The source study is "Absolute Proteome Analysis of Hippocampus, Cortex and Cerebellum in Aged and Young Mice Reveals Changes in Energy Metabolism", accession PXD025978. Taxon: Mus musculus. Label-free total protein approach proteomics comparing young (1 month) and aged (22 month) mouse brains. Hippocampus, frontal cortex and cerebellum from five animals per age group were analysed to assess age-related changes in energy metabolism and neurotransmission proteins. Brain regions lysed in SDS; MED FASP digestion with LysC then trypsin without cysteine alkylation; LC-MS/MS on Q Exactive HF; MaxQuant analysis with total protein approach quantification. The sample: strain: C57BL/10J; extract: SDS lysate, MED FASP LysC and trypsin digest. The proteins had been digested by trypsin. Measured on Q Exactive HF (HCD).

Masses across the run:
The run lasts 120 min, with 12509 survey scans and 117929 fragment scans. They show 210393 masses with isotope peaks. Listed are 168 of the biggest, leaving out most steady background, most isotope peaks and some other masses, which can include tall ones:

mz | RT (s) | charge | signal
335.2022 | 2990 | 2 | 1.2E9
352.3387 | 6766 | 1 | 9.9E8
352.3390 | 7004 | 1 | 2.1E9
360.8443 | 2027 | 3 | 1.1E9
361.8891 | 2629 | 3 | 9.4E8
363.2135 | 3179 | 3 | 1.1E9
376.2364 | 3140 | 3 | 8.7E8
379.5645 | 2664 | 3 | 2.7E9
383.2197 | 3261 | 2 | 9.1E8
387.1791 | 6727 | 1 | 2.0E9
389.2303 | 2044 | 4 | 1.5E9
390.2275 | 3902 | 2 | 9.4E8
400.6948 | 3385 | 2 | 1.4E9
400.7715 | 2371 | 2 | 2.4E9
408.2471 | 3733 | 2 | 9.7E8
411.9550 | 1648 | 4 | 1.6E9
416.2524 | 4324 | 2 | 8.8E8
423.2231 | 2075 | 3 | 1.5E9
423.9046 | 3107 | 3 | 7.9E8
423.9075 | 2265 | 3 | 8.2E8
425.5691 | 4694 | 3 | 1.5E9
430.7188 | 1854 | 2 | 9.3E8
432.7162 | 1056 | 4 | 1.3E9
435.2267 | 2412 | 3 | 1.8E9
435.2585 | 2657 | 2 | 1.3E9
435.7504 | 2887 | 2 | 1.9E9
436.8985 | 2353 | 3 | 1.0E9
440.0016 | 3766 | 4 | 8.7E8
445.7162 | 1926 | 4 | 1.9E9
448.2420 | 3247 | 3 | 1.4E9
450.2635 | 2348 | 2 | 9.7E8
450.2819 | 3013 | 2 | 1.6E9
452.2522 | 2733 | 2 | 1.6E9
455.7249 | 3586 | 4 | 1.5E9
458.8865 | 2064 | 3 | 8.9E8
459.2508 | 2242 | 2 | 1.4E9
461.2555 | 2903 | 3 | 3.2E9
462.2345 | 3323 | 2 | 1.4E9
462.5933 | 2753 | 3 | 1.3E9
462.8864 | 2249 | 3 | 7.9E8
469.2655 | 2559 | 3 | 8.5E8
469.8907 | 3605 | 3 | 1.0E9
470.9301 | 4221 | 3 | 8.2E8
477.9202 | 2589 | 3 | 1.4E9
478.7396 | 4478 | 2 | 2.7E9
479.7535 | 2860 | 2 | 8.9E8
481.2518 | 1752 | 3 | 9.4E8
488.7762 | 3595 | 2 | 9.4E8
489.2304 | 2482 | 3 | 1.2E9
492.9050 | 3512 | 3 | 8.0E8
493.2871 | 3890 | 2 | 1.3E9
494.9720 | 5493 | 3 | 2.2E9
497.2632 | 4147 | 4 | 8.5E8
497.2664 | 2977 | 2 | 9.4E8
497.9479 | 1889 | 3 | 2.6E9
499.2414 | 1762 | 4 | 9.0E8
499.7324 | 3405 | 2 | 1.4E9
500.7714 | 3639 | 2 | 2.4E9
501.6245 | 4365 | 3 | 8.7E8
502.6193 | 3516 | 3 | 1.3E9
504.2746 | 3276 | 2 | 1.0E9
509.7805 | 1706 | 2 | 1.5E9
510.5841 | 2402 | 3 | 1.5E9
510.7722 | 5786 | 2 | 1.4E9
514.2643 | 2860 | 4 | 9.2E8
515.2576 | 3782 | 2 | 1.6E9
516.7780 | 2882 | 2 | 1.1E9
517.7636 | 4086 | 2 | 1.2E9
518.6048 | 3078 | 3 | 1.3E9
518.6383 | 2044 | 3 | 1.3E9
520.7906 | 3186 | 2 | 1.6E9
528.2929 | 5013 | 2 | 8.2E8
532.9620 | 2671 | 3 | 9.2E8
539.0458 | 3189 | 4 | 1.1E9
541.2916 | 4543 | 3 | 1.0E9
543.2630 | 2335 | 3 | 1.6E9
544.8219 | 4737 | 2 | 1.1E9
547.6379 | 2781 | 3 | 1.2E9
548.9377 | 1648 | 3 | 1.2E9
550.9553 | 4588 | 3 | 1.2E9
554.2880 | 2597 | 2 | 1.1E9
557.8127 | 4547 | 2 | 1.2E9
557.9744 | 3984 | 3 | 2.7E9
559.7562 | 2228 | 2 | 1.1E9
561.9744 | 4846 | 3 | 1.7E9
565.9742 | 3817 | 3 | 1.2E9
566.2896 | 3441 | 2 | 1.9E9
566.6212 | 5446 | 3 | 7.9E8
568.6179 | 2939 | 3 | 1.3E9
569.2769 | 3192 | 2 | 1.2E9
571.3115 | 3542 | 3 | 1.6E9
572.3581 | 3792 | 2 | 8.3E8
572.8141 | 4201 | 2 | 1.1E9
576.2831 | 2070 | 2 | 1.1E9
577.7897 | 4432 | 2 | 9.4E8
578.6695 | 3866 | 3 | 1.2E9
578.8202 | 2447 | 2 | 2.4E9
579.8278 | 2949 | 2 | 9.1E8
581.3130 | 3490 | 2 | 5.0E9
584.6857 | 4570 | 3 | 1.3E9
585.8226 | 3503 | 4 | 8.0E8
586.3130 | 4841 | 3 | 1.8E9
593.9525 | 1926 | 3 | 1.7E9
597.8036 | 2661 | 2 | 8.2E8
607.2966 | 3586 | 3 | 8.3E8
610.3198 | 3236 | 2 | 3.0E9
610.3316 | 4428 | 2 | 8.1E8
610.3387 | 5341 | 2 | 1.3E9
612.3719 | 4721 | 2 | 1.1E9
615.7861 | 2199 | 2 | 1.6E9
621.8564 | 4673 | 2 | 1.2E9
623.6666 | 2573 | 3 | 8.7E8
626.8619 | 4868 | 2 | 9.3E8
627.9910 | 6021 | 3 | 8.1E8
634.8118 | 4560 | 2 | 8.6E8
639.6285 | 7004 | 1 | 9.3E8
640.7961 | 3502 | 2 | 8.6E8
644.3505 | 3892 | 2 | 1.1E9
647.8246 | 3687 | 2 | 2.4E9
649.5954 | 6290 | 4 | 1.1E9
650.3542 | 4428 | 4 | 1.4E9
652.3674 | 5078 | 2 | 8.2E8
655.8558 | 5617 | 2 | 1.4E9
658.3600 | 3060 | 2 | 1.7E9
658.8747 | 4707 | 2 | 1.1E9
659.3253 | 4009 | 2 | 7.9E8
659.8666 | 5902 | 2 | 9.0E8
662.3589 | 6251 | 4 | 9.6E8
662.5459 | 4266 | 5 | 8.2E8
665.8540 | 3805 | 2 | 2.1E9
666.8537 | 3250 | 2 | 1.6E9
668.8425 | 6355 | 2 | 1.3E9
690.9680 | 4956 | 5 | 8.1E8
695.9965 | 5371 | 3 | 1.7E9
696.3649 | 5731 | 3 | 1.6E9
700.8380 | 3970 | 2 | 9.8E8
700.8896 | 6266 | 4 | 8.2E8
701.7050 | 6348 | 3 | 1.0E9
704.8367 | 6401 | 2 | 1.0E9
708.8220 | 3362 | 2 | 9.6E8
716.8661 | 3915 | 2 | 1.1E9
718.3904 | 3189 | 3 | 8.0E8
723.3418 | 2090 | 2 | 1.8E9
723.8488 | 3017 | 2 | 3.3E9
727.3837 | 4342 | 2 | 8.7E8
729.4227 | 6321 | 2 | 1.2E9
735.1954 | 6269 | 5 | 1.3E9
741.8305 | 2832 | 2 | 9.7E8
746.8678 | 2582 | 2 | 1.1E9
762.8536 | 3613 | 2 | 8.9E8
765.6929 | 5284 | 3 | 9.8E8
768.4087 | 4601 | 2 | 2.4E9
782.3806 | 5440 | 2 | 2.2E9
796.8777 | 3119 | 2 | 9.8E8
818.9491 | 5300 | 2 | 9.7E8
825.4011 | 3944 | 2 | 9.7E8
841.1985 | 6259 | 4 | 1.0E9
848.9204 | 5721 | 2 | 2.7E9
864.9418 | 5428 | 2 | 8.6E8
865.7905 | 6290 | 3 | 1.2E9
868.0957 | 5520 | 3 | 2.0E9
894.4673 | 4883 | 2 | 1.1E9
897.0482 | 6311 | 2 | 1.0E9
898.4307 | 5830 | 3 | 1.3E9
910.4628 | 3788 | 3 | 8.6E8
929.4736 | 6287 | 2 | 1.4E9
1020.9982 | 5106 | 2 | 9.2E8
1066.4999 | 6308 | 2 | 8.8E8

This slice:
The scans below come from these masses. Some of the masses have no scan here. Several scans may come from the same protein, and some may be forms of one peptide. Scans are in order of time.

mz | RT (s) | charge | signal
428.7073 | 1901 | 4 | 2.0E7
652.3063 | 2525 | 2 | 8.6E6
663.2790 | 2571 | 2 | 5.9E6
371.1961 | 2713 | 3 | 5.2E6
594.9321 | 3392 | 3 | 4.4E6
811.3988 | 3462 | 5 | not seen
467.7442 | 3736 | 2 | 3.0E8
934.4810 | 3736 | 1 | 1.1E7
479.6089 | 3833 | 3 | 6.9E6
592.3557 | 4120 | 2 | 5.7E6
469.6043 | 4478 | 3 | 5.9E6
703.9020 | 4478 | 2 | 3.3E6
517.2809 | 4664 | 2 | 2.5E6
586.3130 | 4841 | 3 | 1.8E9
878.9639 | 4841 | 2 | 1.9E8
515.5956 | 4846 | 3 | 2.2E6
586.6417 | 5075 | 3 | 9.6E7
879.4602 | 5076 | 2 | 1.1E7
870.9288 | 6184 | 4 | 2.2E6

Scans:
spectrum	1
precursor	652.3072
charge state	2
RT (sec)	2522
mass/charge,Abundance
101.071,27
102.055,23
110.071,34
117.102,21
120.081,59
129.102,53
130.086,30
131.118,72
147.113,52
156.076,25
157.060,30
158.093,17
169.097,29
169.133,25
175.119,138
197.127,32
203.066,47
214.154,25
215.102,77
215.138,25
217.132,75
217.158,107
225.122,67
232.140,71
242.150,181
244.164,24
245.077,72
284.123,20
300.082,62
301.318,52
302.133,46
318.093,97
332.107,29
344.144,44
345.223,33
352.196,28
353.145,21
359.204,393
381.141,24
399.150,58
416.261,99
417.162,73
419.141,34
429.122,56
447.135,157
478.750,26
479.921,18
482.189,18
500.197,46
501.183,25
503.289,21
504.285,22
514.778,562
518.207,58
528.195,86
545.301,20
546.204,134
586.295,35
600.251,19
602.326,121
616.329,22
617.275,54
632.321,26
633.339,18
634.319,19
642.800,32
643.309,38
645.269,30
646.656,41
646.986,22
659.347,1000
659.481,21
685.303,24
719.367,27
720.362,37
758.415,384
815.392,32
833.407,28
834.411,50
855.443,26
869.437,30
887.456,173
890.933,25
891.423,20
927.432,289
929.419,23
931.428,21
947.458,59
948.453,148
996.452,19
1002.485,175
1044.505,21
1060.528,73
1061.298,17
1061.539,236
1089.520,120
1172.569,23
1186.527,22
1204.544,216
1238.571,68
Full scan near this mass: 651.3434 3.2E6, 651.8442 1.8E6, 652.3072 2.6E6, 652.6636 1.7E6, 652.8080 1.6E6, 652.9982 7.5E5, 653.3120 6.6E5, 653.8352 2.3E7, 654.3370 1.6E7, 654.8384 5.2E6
Leading candidate: VN[Deamidated]SDEVGGEALGR
Reliability: firm, 99%
Alternatives: none close
Protein: Hemoglobin subunit beta-1 (Hbb-b1, P02088) (or a close relative)
Annotated peaks: imm(E) = 102.055, y1-NH3 = 158.093, y1 = 175.119, N[Deamidated]S internal = 203.066, b2 = 215.102, y2 = 232.140, ALG internal = 242.150, DE internal = 245.077, b3-H2O = 284.123, N[Deamidated]SD-H2O internal = 300.082, b3 = 302.133, N[Deamidated]SD internal = 318.093, SDE internal = 332.107, DEV internal = 344.144, y3 = 345.223, b4-H2O = 399.150, y4 = 416.261, b4 = 417.162, N[Deamidated]SDE internal = 447.135, a5 = 518.207, b5-H2O = 528.195, y5 = 545.301, b5 = 546.204, y6 = 602.326, a6 = 617.275, precursor-H2O²⁺ = 643.309, b6 = 645.269, y7 = 659.347, y8 = 758.415, y9-H2O = 869.437, y9 = 887.456, y10 = 1002.485, y11 = 1089.520, y12-H2O = 1186.527, y12 = 1204.544

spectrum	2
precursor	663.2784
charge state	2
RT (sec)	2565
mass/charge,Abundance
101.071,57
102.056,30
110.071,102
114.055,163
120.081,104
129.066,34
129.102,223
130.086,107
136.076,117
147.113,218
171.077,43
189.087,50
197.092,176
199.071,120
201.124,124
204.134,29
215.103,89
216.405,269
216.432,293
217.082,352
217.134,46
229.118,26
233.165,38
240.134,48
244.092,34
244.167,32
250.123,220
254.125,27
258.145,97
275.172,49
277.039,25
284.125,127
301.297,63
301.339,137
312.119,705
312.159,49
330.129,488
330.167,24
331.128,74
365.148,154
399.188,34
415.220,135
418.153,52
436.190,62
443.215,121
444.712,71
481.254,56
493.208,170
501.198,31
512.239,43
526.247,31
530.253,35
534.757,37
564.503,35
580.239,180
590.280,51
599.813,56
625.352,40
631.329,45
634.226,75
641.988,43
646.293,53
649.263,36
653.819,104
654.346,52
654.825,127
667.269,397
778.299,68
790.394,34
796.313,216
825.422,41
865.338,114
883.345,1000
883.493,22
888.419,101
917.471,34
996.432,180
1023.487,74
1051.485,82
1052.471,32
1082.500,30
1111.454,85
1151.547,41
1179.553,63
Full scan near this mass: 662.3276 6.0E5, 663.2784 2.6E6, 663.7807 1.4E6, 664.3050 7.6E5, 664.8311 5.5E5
Leading candidate: [Acetyl]-ATDISESSGADCK
Reliability: firm, 99%
Alternatives: none close
Protein: Density-regulated protein (Denr, Q9CQJ6)
Annotated peaks: GA-CO internal = 101.071, imm(E) = 102.056, b1 = 114.055, GA internal = 129.066, y1-H2O = 129.102, y1-NH3 = 130.086, y1 = 147.113, TD-CO internal = 189.087, b2-H2O = 197.092, TD-H2O internal = 199.071, IS internal = 201.124, b2 = 215.103, TD internal = 217.082, DI internal = 229.118, GAD internal = 244.092, y2 = 250.123, b3-H2O = 312.119, b3 = 330.129, TDI internal = 330.167, y3 = 365.148, a4 = 415.220, y4 = 436.190, b4 = 443.215, y5 = 493.208, b5-H2O = 512.239, b5 = 530.253, y6 = 580.239, y7-H2O = 649.263, y7 = 667.269, y8-H2O = 778.299, y8 = 796.313, y9-H2O = 865.338, y9 = 883.345, y10 = 996.432, y11 = 1111.454

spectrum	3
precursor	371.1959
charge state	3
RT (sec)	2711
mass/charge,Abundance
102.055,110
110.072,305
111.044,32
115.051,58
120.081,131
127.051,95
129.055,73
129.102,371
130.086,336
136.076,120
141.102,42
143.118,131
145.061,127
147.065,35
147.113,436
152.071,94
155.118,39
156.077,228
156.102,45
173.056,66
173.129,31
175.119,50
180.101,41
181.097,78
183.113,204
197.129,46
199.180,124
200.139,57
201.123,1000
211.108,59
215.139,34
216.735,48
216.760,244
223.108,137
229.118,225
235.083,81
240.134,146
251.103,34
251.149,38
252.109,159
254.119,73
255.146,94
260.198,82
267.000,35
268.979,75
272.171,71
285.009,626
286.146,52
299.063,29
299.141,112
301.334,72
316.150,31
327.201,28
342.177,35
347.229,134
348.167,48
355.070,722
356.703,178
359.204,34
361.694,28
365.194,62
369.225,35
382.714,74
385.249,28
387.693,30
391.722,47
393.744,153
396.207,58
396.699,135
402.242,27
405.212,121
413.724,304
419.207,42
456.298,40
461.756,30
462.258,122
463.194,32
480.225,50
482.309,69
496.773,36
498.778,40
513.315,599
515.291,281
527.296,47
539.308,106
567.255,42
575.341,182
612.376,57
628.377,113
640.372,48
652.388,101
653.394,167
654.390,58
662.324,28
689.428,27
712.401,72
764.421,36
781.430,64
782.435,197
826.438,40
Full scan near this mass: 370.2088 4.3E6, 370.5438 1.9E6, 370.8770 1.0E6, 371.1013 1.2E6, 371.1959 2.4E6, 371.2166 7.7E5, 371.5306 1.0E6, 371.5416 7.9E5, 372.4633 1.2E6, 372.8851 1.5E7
Leading candidate: DGLNHLDSLK
Reliability: firm, 99%
Alternatives: none close
Protein: Hemoglobin subunit beta-1 (Hbb-b1, P02088) (or a close relative)
Annotated peaks: imm(H) = 110.072, y1-H2O = 129.102, y1-NH3 = 130.086, a2 = 145.061, y1 = 147.113, b2 = 173.056, y2 = 260.198, LDS internal = 316.150, y3 = 347.229, y6²⁺ = 356.703, precursor-H2O³⁺ = 365.194, y7-NH3²⁺ = 405.212, y7²⁺ = 413.724, y8-NH3²⁺ = 461.756, y4 = 462.258, NHLD internal = 480.225, y9²⁺ = 498.778, y5 = 575.341, y6 = 712.401, y7 = 826.438

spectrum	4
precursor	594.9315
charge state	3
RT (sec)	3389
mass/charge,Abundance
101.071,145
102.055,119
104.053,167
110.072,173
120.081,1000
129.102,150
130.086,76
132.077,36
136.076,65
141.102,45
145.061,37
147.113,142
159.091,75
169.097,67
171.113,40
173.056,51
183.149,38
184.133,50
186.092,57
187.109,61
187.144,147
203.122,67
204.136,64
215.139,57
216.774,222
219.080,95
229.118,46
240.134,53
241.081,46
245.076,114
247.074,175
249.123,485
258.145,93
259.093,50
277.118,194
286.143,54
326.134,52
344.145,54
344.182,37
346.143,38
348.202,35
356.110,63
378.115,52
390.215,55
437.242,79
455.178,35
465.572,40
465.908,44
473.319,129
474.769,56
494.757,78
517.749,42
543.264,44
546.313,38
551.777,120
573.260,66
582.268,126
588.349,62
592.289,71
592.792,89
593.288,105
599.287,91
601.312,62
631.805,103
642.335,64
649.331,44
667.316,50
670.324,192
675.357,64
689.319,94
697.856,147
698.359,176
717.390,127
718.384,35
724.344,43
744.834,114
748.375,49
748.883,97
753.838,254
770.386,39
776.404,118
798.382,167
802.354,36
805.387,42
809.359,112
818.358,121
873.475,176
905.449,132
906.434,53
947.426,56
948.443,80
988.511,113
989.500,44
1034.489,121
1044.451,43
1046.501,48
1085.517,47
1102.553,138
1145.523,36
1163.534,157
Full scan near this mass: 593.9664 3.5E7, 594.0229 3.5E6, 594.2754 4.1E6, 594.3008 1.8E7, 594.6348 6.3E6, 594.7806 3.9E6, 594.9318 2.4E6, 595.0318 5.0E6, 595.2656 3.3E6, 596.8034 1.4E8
Leading candidate: FEEDVEEETERWGK
Reliability: firm, 99%
Alternatives: none close
Protein: Anion exchange protein 3 (Slc4a3, P16283) (or a close relative)
Annotated peaks: imm(E) = 102.055, imm(F) = 120.081, y1-H2O = 129.102, y1-NH3 = 130.086, y1 = 147.113, imm(W) = 159.091, y2-NH3 = 187.109, y2 = 204.136, a2 = 249.123, b2 = 277.118, EDV-H2O internal = 326.134, EDV internal = 344.145, y3 = 390.215, y8²⁺ = 517.749, y4 = 546.313, y9-H2O²⁺ = 573.260, y9²⁺ = 582.268, y10²⁺ = 631.805, y5 = 675.357, y11²⁺ = 689.319, y12-H2O²⁺ = 744.834, y12²⁺ = 753.838, y6 = 776.404, y13-H2O²⁺ = 809.359, y13²⁺ = 818.358, y7 = 905.449, y8 = 1034.489, y9-H2O = 1145.523, y9 = 1163.534

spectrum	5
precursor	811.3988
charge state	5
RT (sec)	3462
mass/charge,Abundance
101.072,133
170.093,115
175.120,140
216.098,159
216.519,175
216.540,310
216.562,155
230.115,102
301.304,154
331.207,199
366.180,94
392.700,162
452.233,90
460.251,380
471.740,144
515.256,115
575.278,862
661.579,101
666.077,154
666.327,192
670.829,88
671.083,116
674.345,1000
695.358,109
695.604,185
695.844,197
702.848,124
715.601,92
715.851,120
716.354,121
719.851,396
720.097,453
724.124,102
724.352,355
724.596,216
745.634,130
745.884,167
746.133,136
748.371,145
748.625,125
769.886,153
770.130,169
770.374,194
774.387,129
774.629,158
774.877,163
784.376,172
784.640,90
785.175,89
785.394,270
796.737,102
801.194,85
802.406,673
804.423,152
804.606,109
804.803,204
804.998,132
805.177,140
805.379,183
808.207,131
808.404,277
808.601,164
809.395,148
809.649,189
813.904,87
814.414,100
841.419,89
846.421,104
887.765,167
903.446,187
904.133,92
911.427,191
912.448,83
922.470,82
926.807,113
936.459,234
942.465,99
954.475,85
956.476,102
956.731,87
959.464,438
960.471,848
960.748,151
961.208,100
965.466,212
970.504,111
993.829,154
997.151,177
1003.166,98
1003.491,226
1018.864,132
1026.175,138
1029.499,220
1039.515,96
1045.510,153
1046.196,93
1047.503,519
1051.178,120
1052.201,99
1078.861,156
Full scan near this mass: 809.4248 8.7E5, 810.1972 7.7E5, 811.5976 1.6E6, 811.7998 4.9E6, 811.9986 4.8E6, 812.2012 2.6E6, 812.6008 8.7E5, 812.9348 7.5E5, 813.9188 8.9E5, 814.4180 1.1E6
Leading candidate: not identified

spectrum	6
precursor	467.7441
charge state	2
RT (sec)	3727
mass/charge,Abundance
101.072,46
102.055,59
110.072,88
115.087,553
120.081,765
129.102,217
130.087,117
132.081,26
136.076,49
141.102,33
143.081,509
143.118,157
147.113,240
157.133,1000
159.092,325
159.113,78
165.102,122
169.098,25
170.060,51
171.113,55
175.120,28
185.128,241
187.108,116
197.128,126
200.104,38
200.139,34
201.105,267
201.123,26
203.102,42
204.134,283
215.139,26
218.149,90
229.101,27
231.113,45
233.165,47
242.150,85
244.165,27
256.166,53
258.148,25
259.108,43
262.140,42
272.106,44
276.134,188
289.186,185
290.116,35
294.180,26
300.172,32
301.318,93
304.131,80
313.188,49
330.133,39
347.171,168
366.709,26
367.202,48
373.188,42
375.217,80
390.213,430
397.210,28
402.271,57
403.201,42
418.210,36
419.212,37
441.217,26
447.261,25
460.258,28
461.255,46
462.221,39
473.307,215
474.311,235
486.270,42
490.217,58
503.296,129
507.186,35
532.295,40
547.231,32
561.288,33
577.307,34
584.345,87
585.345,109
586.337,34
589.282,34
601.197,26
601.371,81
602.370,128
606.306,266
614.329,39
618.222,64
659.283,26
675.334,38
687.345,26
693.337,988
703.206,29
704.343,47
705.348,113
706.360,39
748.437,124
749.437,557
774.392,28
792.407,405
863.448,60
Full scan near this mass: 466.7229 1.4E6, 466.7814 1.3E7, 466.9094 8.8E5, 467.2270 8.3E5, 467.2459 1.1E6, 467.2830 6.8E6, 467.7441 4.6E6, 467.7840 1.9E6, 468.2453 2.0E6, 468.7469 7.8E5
Leading candidate: AAVSCLWGK
Reliability: firm, 99%
Alternatives: none close
Protein: Hemoglobin subunit beta-1 (Hbb-b1, P02088) (or a close relative)
Annotated peaks: a2 = 115.087, y1-H2O = 129.102, y1-NH3 = 130.087, b2 = 143.081, y1 = 147.113, imm(W) = 159.092, y2-NH3 = 187.108, y2 = 204.134, b3 = 242.150, VSC-H2O internal = 272.106, VSC internal = 290.116, SCL internal = 304.131, y6²⁺ = 347.171, y3-NH3 = 373.188, y3 = 390.213, VSCL internal = 403.201, y4-NH3 = 486.270, y4 = 503.296, y5-NH3 = 589.282, y5 = 606.306, y6-H2O = 675.334, y6 = 693.337, y7-H2O = 774.392, y7 = 792.407, y8 = 863.448

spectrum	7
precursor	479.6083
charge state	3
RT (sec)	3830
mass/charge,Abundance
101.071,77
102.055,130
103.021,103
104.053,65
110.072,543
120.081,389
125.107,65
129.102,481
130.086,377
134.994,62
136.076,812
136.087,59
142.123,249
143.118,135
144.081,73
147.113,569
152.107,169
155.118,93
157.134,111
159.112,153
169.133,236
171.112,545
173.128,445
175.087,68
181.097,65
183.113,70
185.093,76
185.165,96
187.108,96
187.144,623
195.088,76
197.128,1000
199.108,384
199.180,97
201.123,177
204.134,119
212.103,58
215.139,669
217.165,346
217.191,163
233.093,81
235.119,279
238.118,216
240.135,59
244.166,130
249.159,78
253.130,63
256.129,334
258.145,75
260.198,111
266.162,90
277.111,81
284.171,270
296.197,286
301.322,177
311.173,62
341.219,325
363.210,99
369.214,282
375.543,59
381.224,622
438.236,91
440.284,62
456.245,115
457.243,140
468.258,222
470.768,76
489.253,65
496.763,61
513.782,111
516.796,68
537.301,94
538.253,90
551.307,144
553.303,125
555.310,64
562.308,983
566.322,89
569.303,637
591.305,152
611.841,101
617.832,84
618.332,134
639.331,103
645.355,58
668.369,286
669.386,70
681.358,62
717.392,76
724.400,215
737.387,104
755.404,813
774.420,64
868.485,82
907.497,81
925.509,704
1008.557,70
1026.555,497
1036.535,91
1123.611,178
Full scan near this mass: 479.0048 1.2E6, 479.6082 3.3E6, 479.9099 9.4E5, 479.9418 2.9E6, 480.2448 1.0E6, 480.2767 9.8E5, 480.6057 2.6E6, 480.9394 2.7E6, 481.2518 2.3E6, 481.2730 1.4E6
Leading candidate: LTVPTGLSVTSPHK
Reliability: firm, 99%
Alternatives: none close
Protein: Anion exchange protein 3 (Slc4a3, P16283)
Annotated peaks: imm(H) = 110.072, y1-H2O = 129.102, y1-NH3 = 130.086, GL-CO internal = 143.118, y1 = 147.113, SV-CO internal = 159.112, GL internal = 171.112, TV-CO internal = 173.128, PT-H2O internal = 181.097, TV-H2O internal = 183.113, SP internal = 185.093, SV internal = 187.108, a2 = 187.144, b2-H2O = 197.128, PT internal = 199.108, TV internal = 201.123, b2 = 215.139, PH internal = 235.119, PTG-H2O internal = 238.118, GLS-H2O internal = 240.135, PTG internal = 256.129, GLS internal = 258.145, y2-H2O = 266.162, y2 = 284.171, b3-H2O = 296.197, PTGL internal = 369.214, y3 = 381.224, PTGLS internal = 456.245, y4 = 468.258, y10²⁺ = 513.782, y11-H2O²⁺ = 553.303, PTGLSV internal = 555.310, y11²⁺ = 562.308, y5 = 569.303, y12²⁺ = 611.841, y6 = 668.369, y7-H2O = 737.387, y7 = 755.404, y8 = 868.485, y9-H2O = 907.497, y9 = 925.509, y10 = 1026.555, y11 = 1123.611

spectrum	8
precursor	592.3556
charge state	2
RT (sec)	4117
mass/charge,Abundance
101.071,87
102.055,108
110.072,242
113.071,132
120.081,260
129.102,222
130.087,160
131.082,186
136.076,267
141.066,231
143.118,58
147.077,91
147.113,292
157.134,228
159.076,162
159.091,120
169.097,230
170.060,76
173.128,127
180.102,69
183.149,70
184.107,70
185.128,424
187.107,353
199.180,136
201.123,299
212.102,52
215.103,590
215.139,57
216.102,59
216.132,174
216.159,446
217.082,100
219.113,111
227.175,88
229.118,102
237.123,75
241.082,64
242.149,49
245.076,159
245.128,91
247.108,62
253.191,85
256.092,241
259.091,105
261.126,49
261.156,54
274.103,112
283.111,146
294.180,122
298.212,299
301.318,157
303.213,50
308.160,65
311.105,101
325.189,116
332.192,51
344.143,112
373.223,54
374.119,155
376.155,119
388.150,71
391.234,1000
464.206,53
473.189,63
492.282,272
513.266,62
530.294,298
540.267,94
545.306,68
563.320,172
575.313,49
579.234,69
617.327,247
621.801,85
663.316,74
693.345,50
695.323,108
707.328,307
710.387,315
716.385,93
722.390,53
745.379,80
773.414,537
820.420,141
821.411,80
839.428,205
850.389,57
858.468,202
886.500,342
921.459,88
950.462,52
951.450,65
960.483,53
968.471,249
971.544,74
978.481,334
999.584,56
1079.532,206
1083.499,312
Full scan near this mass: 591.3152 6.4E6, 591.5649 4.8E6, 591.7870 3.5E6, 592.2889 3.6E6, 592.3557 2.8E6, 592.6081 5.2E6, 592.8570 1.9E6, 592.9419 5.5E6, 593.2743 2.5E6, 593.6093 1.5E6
Leading candidate: ALILGVSPTANK
Reliability: firm, 99%
Alternatives: none close
Protein: Mitochondrial import inner membrane translocase subunit TIM14 (Dnajc19, Q9CQV7)
Annotated peaks: y1-H2O = 129.102, y1-NH3 = 130.087, y1 = 147.113, a2 = 157.134, b2 = 185.128, y2 = 261.156, b3 = 298.212, y3 = 332.192, y5-NH3 = 513.266, y5 = 530.294, y6 = 617.327, y8 = 773.414, y9 = 886.500, y10 = 999.584

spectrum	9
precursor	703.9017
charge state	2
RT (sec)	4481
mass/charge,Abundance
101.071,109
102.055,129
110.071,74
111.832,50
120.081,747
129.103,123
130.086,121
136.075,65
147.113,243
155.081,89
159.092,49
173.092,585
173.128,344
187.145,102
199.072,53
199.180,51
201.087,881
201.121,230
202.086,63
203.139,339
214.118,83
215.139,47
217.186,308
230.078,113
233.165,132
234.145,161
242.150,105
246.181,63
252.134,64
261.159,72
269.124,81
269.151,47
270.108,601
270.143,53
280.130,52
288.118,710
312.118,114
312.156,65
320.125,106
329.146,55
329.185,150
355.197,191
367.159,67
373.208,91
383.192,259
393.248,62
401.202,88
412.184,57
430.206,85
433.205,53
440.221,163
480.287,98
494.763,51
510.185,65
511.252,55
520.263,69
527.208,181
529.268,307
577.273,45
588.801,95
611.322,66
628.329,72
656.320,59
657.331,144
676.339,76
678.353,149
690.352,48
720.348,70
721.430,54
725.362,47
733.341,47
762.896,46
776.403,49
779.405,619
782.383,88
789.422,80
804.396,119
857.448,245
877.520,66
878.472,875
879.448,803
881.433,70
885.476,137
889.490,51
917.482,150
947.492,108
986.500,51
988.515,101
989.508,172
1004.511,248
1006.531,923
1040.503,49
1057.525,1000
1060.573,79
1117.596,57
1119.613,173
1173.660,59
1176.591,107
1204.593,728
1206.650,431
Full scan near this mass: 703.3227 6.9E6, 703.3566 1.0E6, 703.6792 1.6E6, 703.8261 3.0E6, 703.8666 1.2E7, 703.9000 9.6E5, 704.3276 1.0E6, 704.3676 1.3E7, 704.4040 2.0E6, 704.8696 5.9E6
Leading candidate: TLAVSRFGDLISK
Reliability: good, 90%
Alternatives: none close
Protein: Anion exchange protein 3 (Slc4a3, P16283)
Annotated peaks: imm(F) = 120.081, y1-H2O = 129.103, y1-NH3 = 130.086, y1 = 147.113, a2 = 187.145, b2 = 215.139, y2 = 234.145, b9 = 947.492, b10 = 1060.573, b11 = 1173.660

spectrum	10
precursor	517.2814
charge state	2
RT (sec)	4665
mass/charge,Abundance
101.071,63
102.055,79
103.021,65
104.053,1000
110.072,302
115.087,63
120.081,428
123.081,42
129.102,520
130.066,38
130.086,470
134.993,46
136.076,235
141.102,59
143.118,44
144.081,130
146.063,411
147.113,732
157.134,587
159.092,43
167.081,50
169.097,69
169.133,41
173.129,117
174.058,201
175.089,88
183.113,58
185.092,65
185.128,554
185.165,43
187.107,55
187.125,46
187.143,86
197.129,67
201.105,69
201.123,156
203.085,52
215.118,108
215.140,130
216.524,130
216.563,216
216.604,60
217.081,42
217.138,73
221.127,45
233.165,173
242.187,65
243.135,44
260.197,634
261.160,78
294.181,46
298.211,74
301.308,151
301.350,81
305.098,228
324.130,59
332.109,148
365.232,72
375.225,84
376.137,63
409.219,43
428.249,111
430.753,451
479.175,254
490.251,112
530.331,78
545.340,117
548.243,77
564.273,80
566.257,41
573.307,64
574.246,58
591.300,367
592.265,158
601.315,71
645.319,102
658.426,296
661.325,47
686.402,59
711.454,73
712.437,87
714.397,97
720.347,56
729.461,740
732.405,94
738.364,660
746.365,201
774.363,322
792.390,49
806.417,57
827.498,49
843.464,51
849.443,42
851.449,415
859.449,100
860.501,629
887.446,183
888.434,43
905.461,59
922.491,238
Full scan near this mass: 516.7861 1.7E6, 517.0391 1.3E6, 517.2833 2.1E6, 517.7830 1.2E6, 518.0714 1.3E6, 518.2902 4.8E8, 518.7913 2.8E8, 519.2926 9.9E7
Leading candidate: [Acetyl]-MMAIRELK
Reliability: firm, 99%
Alternatives: none close
Protein: Ras-related protein Rab-31 (Rab31, Q921E2)
Annotated peaks: imm(E) = 102.055, imm(M) = 104.053, y1-H2O = 129.102, y1-NH3 = 130.086, a1 = 146.063, y1 = 147.113, AI-CO internal = 157.134, b1 = 174.058, MA-CO internal = 175.089, AI internal = 185.128, MA internal = 203.085, EL-CO internal = 215.140, y2-H2O = 242.187, EL internal = 243.135, y2 = 260.197, b2 = 305.098, y6²⁺ = 365.232, b3 = 376.137, y7²⁺ = 430.753, y4 = 545.340, b5 = 645.319, y5 = 658.426, y6-H2O = 711.454, y6-NH3 = 712.437, y6 = 729.461, a6 = 746.365, b6 = 774.363, a7 = 859.449, y7 = 860.501, b7 = 887.446

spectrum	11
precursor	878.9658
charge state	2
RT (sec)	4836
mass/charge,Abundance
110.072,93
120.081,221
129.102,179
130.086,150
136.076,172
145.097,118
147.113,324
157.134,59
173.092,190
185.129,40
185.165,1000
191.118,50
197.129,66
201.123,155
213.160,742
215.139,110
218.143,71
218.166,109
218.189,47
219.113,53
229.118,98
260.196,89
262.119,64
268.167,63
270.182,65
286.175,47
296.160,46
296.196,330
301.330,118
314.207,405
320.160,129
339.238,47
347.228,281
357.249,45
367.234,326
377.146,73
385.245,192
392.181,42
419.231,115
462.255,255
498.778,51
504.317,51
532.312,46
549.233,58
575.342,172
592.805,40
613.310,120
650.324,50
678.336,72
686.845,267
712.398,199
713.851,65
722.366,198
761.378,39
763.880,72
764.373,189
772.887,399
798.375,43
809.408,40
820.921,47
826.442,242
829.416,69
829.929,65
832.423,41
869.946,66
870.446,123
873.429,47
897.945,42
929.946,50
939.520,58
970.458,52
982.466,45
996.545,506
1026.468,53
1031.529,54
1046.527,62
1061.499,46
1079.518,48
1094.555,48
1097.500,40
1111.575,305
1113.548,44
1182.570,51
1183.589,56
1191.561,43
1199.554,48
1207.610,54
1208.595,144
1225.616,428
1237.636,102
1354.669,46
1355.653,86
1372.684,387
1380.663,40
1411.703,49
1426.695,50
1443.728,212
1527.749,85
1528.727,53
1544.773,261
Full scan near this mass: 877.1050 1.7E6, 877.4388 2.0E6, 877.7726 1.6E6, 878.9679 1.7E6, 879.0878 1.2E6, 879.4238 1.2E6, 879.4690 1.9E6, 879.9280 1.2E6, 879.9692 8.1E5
Relative to scan 3, this peptide measures about 645.35 Da heavier. The peaks in common include that scan's y1, y2, y3, y4, y5, y6, y7 and y9²⁺.
Leading candidate: VITAFNDGLNHLDSLK
Reliability: firm, 99%
Alternatives: none close
Protein: Hemoglobin subunit beta-1 (Hbb-b1, P02088) (or a close relative)
Annotated peaks: imm(H) = 110.072, imm(F) = 120.081, y1-H2O = 129.102, y1-NH3 = 130.086, TA-CO internal = 145.097, y1 = 147.113, TA internal = 173.092, a2 = 185.165, AF-CO internal = 191.118, IT-H2O internal = 197.129, SL internal = 201.123, b2 = 213.160, IT internal = 215.139, AF internal = 219.113, LD internal = 229.118, y2 = 260.196, FN internal = 262.119, ITA-H2O internal = 268.167, ITA internal = 286.175, b3-H2O = 296.196, b3 = 314.207, TAF internal = 320.160, y3 = 347.228, a4 = 357.249, b4-H2O = 367.234, FND internal = 377.146, b4 = 385.245, y4 = 462.255, y9²⁺ = 498.778, a5 = 504.317, b5 = 532.312, y5 = 575.342, y11²⁺ = 613.310, y12-NH3²⁺ = 678.336, y12²⁺ = 686.845, y6 = 712.398, y13-NH3²⁺ = 713.851, y13²⁺ = 722.366, b7 = 761.378, y14-H2O²⁺ = 763.880, y14-NH3²⁺ = 764.373, y14²⁺ = 772.887, y7-NH3 = 809.408, y15-NH3²⁺ = 820.921, y7 = 826.442, precursor-NH3²⁺ = 870.446, y8 = 939.520, y9 = 996.545, y10-NH3 = 1094.555, y10 = 1111.575, y11-H2O = 1207.610, y11-NH3 = 1208.595, y11 = 1225.616, y12-H2O = 1354.669, y12-NH3 = 1355.653, y12 = 1372.684, y13-NH3 = 1426.695, y13 = 1443.728, y14-NH3 = 1527.749, y14 = 1544.773

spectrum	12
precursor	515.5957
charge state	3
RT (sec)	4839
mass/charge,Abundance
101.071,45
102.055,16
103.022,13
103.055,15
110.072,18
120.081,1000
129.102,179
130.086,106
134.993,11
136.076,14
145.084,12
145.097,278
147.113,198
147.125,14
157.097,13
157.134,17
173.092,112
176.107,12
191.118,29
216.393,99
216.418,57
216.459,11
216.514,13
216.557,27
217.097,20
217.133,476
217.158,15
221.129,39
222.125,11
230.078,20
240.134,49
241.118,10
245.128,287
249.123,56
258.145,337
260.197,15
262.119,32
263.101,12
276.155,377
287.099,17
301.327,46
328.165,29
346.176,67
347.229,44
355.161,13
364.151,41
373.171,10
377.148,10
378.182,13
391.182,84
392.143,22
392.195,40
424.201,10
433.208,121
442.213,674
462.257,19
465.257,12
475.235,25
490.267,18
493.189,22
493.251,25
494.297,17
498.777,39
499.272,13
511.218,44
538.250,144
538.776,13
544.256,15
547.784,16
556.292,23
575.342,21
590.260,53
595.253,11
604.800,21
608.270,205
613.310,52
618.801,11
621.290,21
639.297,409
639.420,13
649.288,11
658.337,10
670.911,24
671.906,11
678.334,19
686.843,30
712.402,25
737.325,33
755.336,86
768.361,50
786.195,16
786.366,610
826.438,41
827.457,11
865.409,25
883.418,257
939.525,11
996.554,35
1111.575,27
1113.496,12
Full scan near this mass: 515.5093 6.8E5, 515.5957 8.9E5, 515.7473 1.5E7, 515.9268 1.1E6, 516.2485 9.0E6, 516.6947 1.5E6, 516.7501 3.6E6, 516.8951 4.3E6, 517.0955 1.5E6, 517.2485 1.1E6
Compared with scan 11, this peptide measures about 212.15 Da lighter. Shared peaks include scan 11's y6, y7, y8, y9, y9²⁺, y10, y11²⁺ and y12²⁺. Shifted by that mass: that scan's b4 to 173.092 (b2 here).
Leading candidate: TAFNDGLNHLDSLK
Reliability: firm, 99%
Alternatives: none close
Protein: Hemoglobin subunit beta-1 (Hbb-b1, P02088) (or a close relative)
Annotated peaks: imm(H) = 110.072, imm(F) = 120.081, y1-H2O = 129.102, y1-NH3 = 130.086, a2 = 145.097, y1 = 147.113, b2 = 173.092, y2 = 260.197, NDG internal = 287.099, y3 = 347.229, FND internal = 377.148, y4 = 462.257, y9-NH3²⁺ = 490.267, y9²⁺ = 498.777, y10²⁺ = 556.292, y5 = 575.342, y11-NH3²⁺ = 604.800, y11²⁺ = 613.310, y12-NH3²⁺ = 678.334, y12²⁺ = 686.843, y6 = 712.402, y7 = 826.438, y8 = 939.525, y9 = 996.554, y10 = 1111.575

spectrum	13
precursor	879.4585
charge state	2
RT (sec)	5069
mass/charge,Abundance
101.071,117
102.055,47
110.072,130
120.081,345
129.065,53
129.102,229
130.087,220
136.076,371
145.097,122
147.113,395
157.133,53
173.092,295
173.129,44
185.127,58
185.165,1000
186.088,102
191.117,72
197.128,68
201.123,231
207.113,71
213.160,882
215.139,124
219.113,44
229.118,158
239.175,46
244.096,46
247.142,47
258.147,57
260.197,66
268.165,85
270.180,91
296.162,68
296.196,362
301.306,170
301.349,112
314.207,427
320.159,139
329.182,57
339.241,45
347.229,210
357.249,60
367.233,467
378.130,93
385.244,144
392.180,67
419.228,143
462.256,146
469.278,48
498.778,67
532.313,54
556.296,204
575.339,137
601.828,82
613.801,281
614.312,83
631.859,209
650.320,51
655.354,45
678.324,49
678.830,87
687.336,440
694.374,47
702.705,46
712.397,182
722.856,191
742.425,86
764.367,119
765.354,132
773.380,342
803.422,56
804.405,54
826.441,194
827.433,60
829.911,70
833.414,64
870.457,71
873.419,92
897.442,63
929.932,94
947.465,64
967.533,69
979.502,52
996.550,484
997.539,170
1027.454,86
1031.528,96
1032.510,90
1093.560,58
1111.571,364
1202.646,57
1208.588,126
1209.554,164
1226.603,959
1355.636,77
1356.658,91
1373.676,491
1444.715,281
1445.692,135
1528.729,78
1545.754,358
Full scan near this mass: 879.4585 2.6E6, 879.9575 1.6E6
Compared with scan 11, this peptide measures about 0.99 Da heavier. The peaks in common include scan 11's y3, y4, y5, y6, y7, y9, y9²⁺ and y10. Shifted by that mass, divided by the ion's charge: scan 11's y11 to 1226.603, y11²⁺ to 613.801, y12 to 1373.676, y12²⁺ to 687.336, y13 to 1444.715.
Leading candidate: VITAFN[Deamidated]DGLNHLDSLK
Reliability: firm, 99%
Alternatives: none close
Protein: Hemoglobin subunit beta-1 (Hbb-b1, P02088) (or a close relative)
Annotated peaks: imm(H) = 110.072, imm(F) = 120.081, y1-H2O = 129.102, y1-NH3 = 130.087, TA-CO internal = 145.097, y1 = 147.113, TA internal = 173.092, SL-CO internal = 173.129, a2 = 185.165, AF-CO internal = 191.117, IT-H2O internal = 197.128, SL internal = 201.123, b2 = 213.160, IT internal = 215.139, AF internal = 219.113, LD internal = 229.118, y2 = 260.197, b3-H2O = 296.196, b3 = 314.207, TAF internal = 320.159, y3 = 347.229, a4 = 357.249, b4-H2O = 367.233, FN[Deamidated]D internal = 378.130, b4 = 385.244, y4 = 462.256, y9²⁺ = 498.778, b5 = 532.313, y10²⁺ = 556.296, y5 = 575.339, y11²⁺ = 613.801, y12-NH3²⁺ = 678.830, y12²⁺ = 687.336, y6 = 712.397, y13²⁺ = 722.856, y14²⁺ = 773.380, y7 = 826.441, precursor-H2O²⁺ = 870.457, y9 = 996.550, y10-H2O = 1093.560, y10 = 1111.571, y11-H2O = 1208.588, y11 = 1226.603, y12 = 1373.676, y13 = 1444.715, y14-NH3 = 1528.729, y14 = 1545.754

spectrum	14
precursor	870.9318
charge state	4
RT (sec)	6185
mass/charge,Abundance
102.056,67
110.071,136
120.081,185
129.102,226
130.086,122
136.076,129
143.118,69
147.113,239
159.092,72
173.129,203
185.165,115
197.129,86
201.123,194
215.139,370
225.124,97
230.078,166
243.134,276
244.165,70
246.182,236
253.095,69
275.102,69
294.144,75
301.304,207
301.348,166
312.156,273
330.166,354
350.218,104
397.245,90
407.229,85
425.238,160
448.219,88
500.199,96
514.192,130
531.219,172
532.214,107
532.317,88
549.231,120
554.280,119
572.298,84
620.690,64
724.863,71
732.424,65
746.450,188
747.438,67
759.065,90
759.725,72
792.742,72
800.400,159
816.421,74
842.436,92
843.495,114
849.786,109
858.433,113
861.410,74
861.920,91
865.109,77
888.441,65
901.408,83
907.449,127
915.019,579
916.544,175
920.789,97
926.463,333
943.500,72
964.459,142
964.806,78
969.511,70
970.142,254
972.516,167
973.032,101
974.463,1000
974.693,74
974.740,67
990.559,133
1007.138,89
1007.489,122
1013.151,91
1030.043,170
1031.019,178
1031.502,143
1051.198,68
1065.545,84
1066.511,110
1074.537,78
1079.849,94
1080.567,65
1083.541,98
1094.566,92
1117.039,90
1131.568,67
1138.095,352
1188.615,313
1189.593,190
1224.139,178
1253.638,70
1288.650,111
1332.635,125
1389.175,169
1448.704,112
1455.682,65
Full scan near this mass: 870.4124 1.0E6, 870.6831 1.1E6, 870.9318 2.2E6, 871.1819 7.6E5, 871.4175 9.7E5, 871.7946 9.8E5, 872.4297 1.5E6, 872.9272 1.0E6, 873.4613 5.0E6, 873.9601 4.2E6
Leading candidate: ELSLEMGGSEATSEDDPLQRTGSVFGGLVRDVK with an M+1 precursor
Reliability: firm, 99%
Alternatives: none close
Protein: Anion exchange protein 3 (Slc4a3, P16283)
Annotated peaks: a1 = 102.056, imm(F) = 120.081, y1-H2O = 129.102, y1-NH3 = 130.086, y1 = 147.113, LS-CO internal = 173.129, LS internal = 201.123, a2 = 215.139, b2-H2O = 225.124, b2 = 243.134, y2 = 246.182, b3-H2O = 312.156, b3 = 330.166, b4-H2O = 425.238, b5-H2O = 554.280, b5 = 572.298, y21³⁺ = 759.065, y22³⁺ = 792.742, y23³⁺ = 816.421, y8 = 843.495, y25³⁺ = 888.441, y26³⁺ = 907.449, y17²⁺ = 915.019, y27³⁺ = 926.463, y28³⁺ = 970.142, y9 = 990.559, y29³⁺ = 1013.151, y19²⁺ = 1030.043, y31³⁺ = 1079.849, y20²⁺ = 1094.566, y21²⁺ = 1138.095, y22²⁺ = 1188.615, y23²⁺ = 1224.139, y24²⁺ = 1288.650, y27²⁺ = 1389.175

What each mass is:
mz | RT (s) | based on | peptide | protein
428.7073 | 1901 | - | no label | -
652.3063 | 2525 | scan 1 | VN[Deamidated]SDEVGGEALGR | Hbb-b1 (or a close relative)
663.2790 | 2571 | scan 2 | [Acetyl]-ATDISESSGADCK | Denr
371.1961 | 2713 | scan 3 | DGLNHLDSLK | Hbb-b1 (or a close relative)
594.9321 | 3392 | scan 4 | FEEDVEEETERWGK | Slc4a3 (or a close relative)
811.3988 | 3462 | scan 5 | no label | -
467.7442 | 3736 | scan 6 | AAVSCLWGK | Hbb-b1 (or a close relative)
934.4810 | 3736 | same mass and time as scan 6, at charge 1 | AAVSCLWGK | Hbb-b1 (or a close relative)
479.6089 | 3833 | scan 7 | LTVPTGLSVTSPHK | Slc4a3
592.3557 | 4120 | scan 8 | ALILGVSPTANK | Dnajc19
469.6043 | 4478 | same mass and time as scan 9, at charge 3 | TLAVSRFGDLISK | Slc4a3
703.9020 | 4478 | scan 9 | TLAVSRFGDLISK | Slc4a3
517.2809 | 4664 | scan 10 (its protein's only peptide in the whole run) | [Acetyl]-MMAIRELK | Rab31 (rests on one peptide)
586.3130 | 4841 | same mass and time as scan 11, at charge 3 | VITAFNDGLNHLDSLK | Hbb-b1 (or a close relative)
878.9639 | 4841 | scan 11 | VITAFNDGLNHLDSLK | Hbb-b1 (or a close relative)
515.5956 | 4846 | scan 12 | TAFNDGLNHLDSLK | Hbb-b1 (or a close relative)
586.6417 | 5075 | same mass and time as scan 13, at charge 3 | VITAFN[Deamidated]DGLNHLDSLK | Hbb-b1 (or a close relative)
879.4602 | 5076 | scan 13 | VITAFN[Deamidated]DGLNHLDSLK | Hbb-b1 (or a close relative)
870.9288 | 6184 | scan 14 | ELSLEMGGSEATSEDDPLQRTGSVFGGLVRDVK with an M+1 precursor | Slc4a3

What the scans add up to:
- Scans 1, 3, 6, 11, 12 and 13: 5 peptides of Hemoglobin subunit beta-1 (Hbb-b1, P02088). These scans cover residues 10-31 and 68-83 of its 147 residues.
- Scans 4, 7, 9 and 14: 4 peptides of Anion exchange protein 3 (Slc4a3, P16283). These scans cover residues 41-53, 346-359, 657-689 and 949-962 of its 1227 residues. 1 of the peptides could also come from a close relative.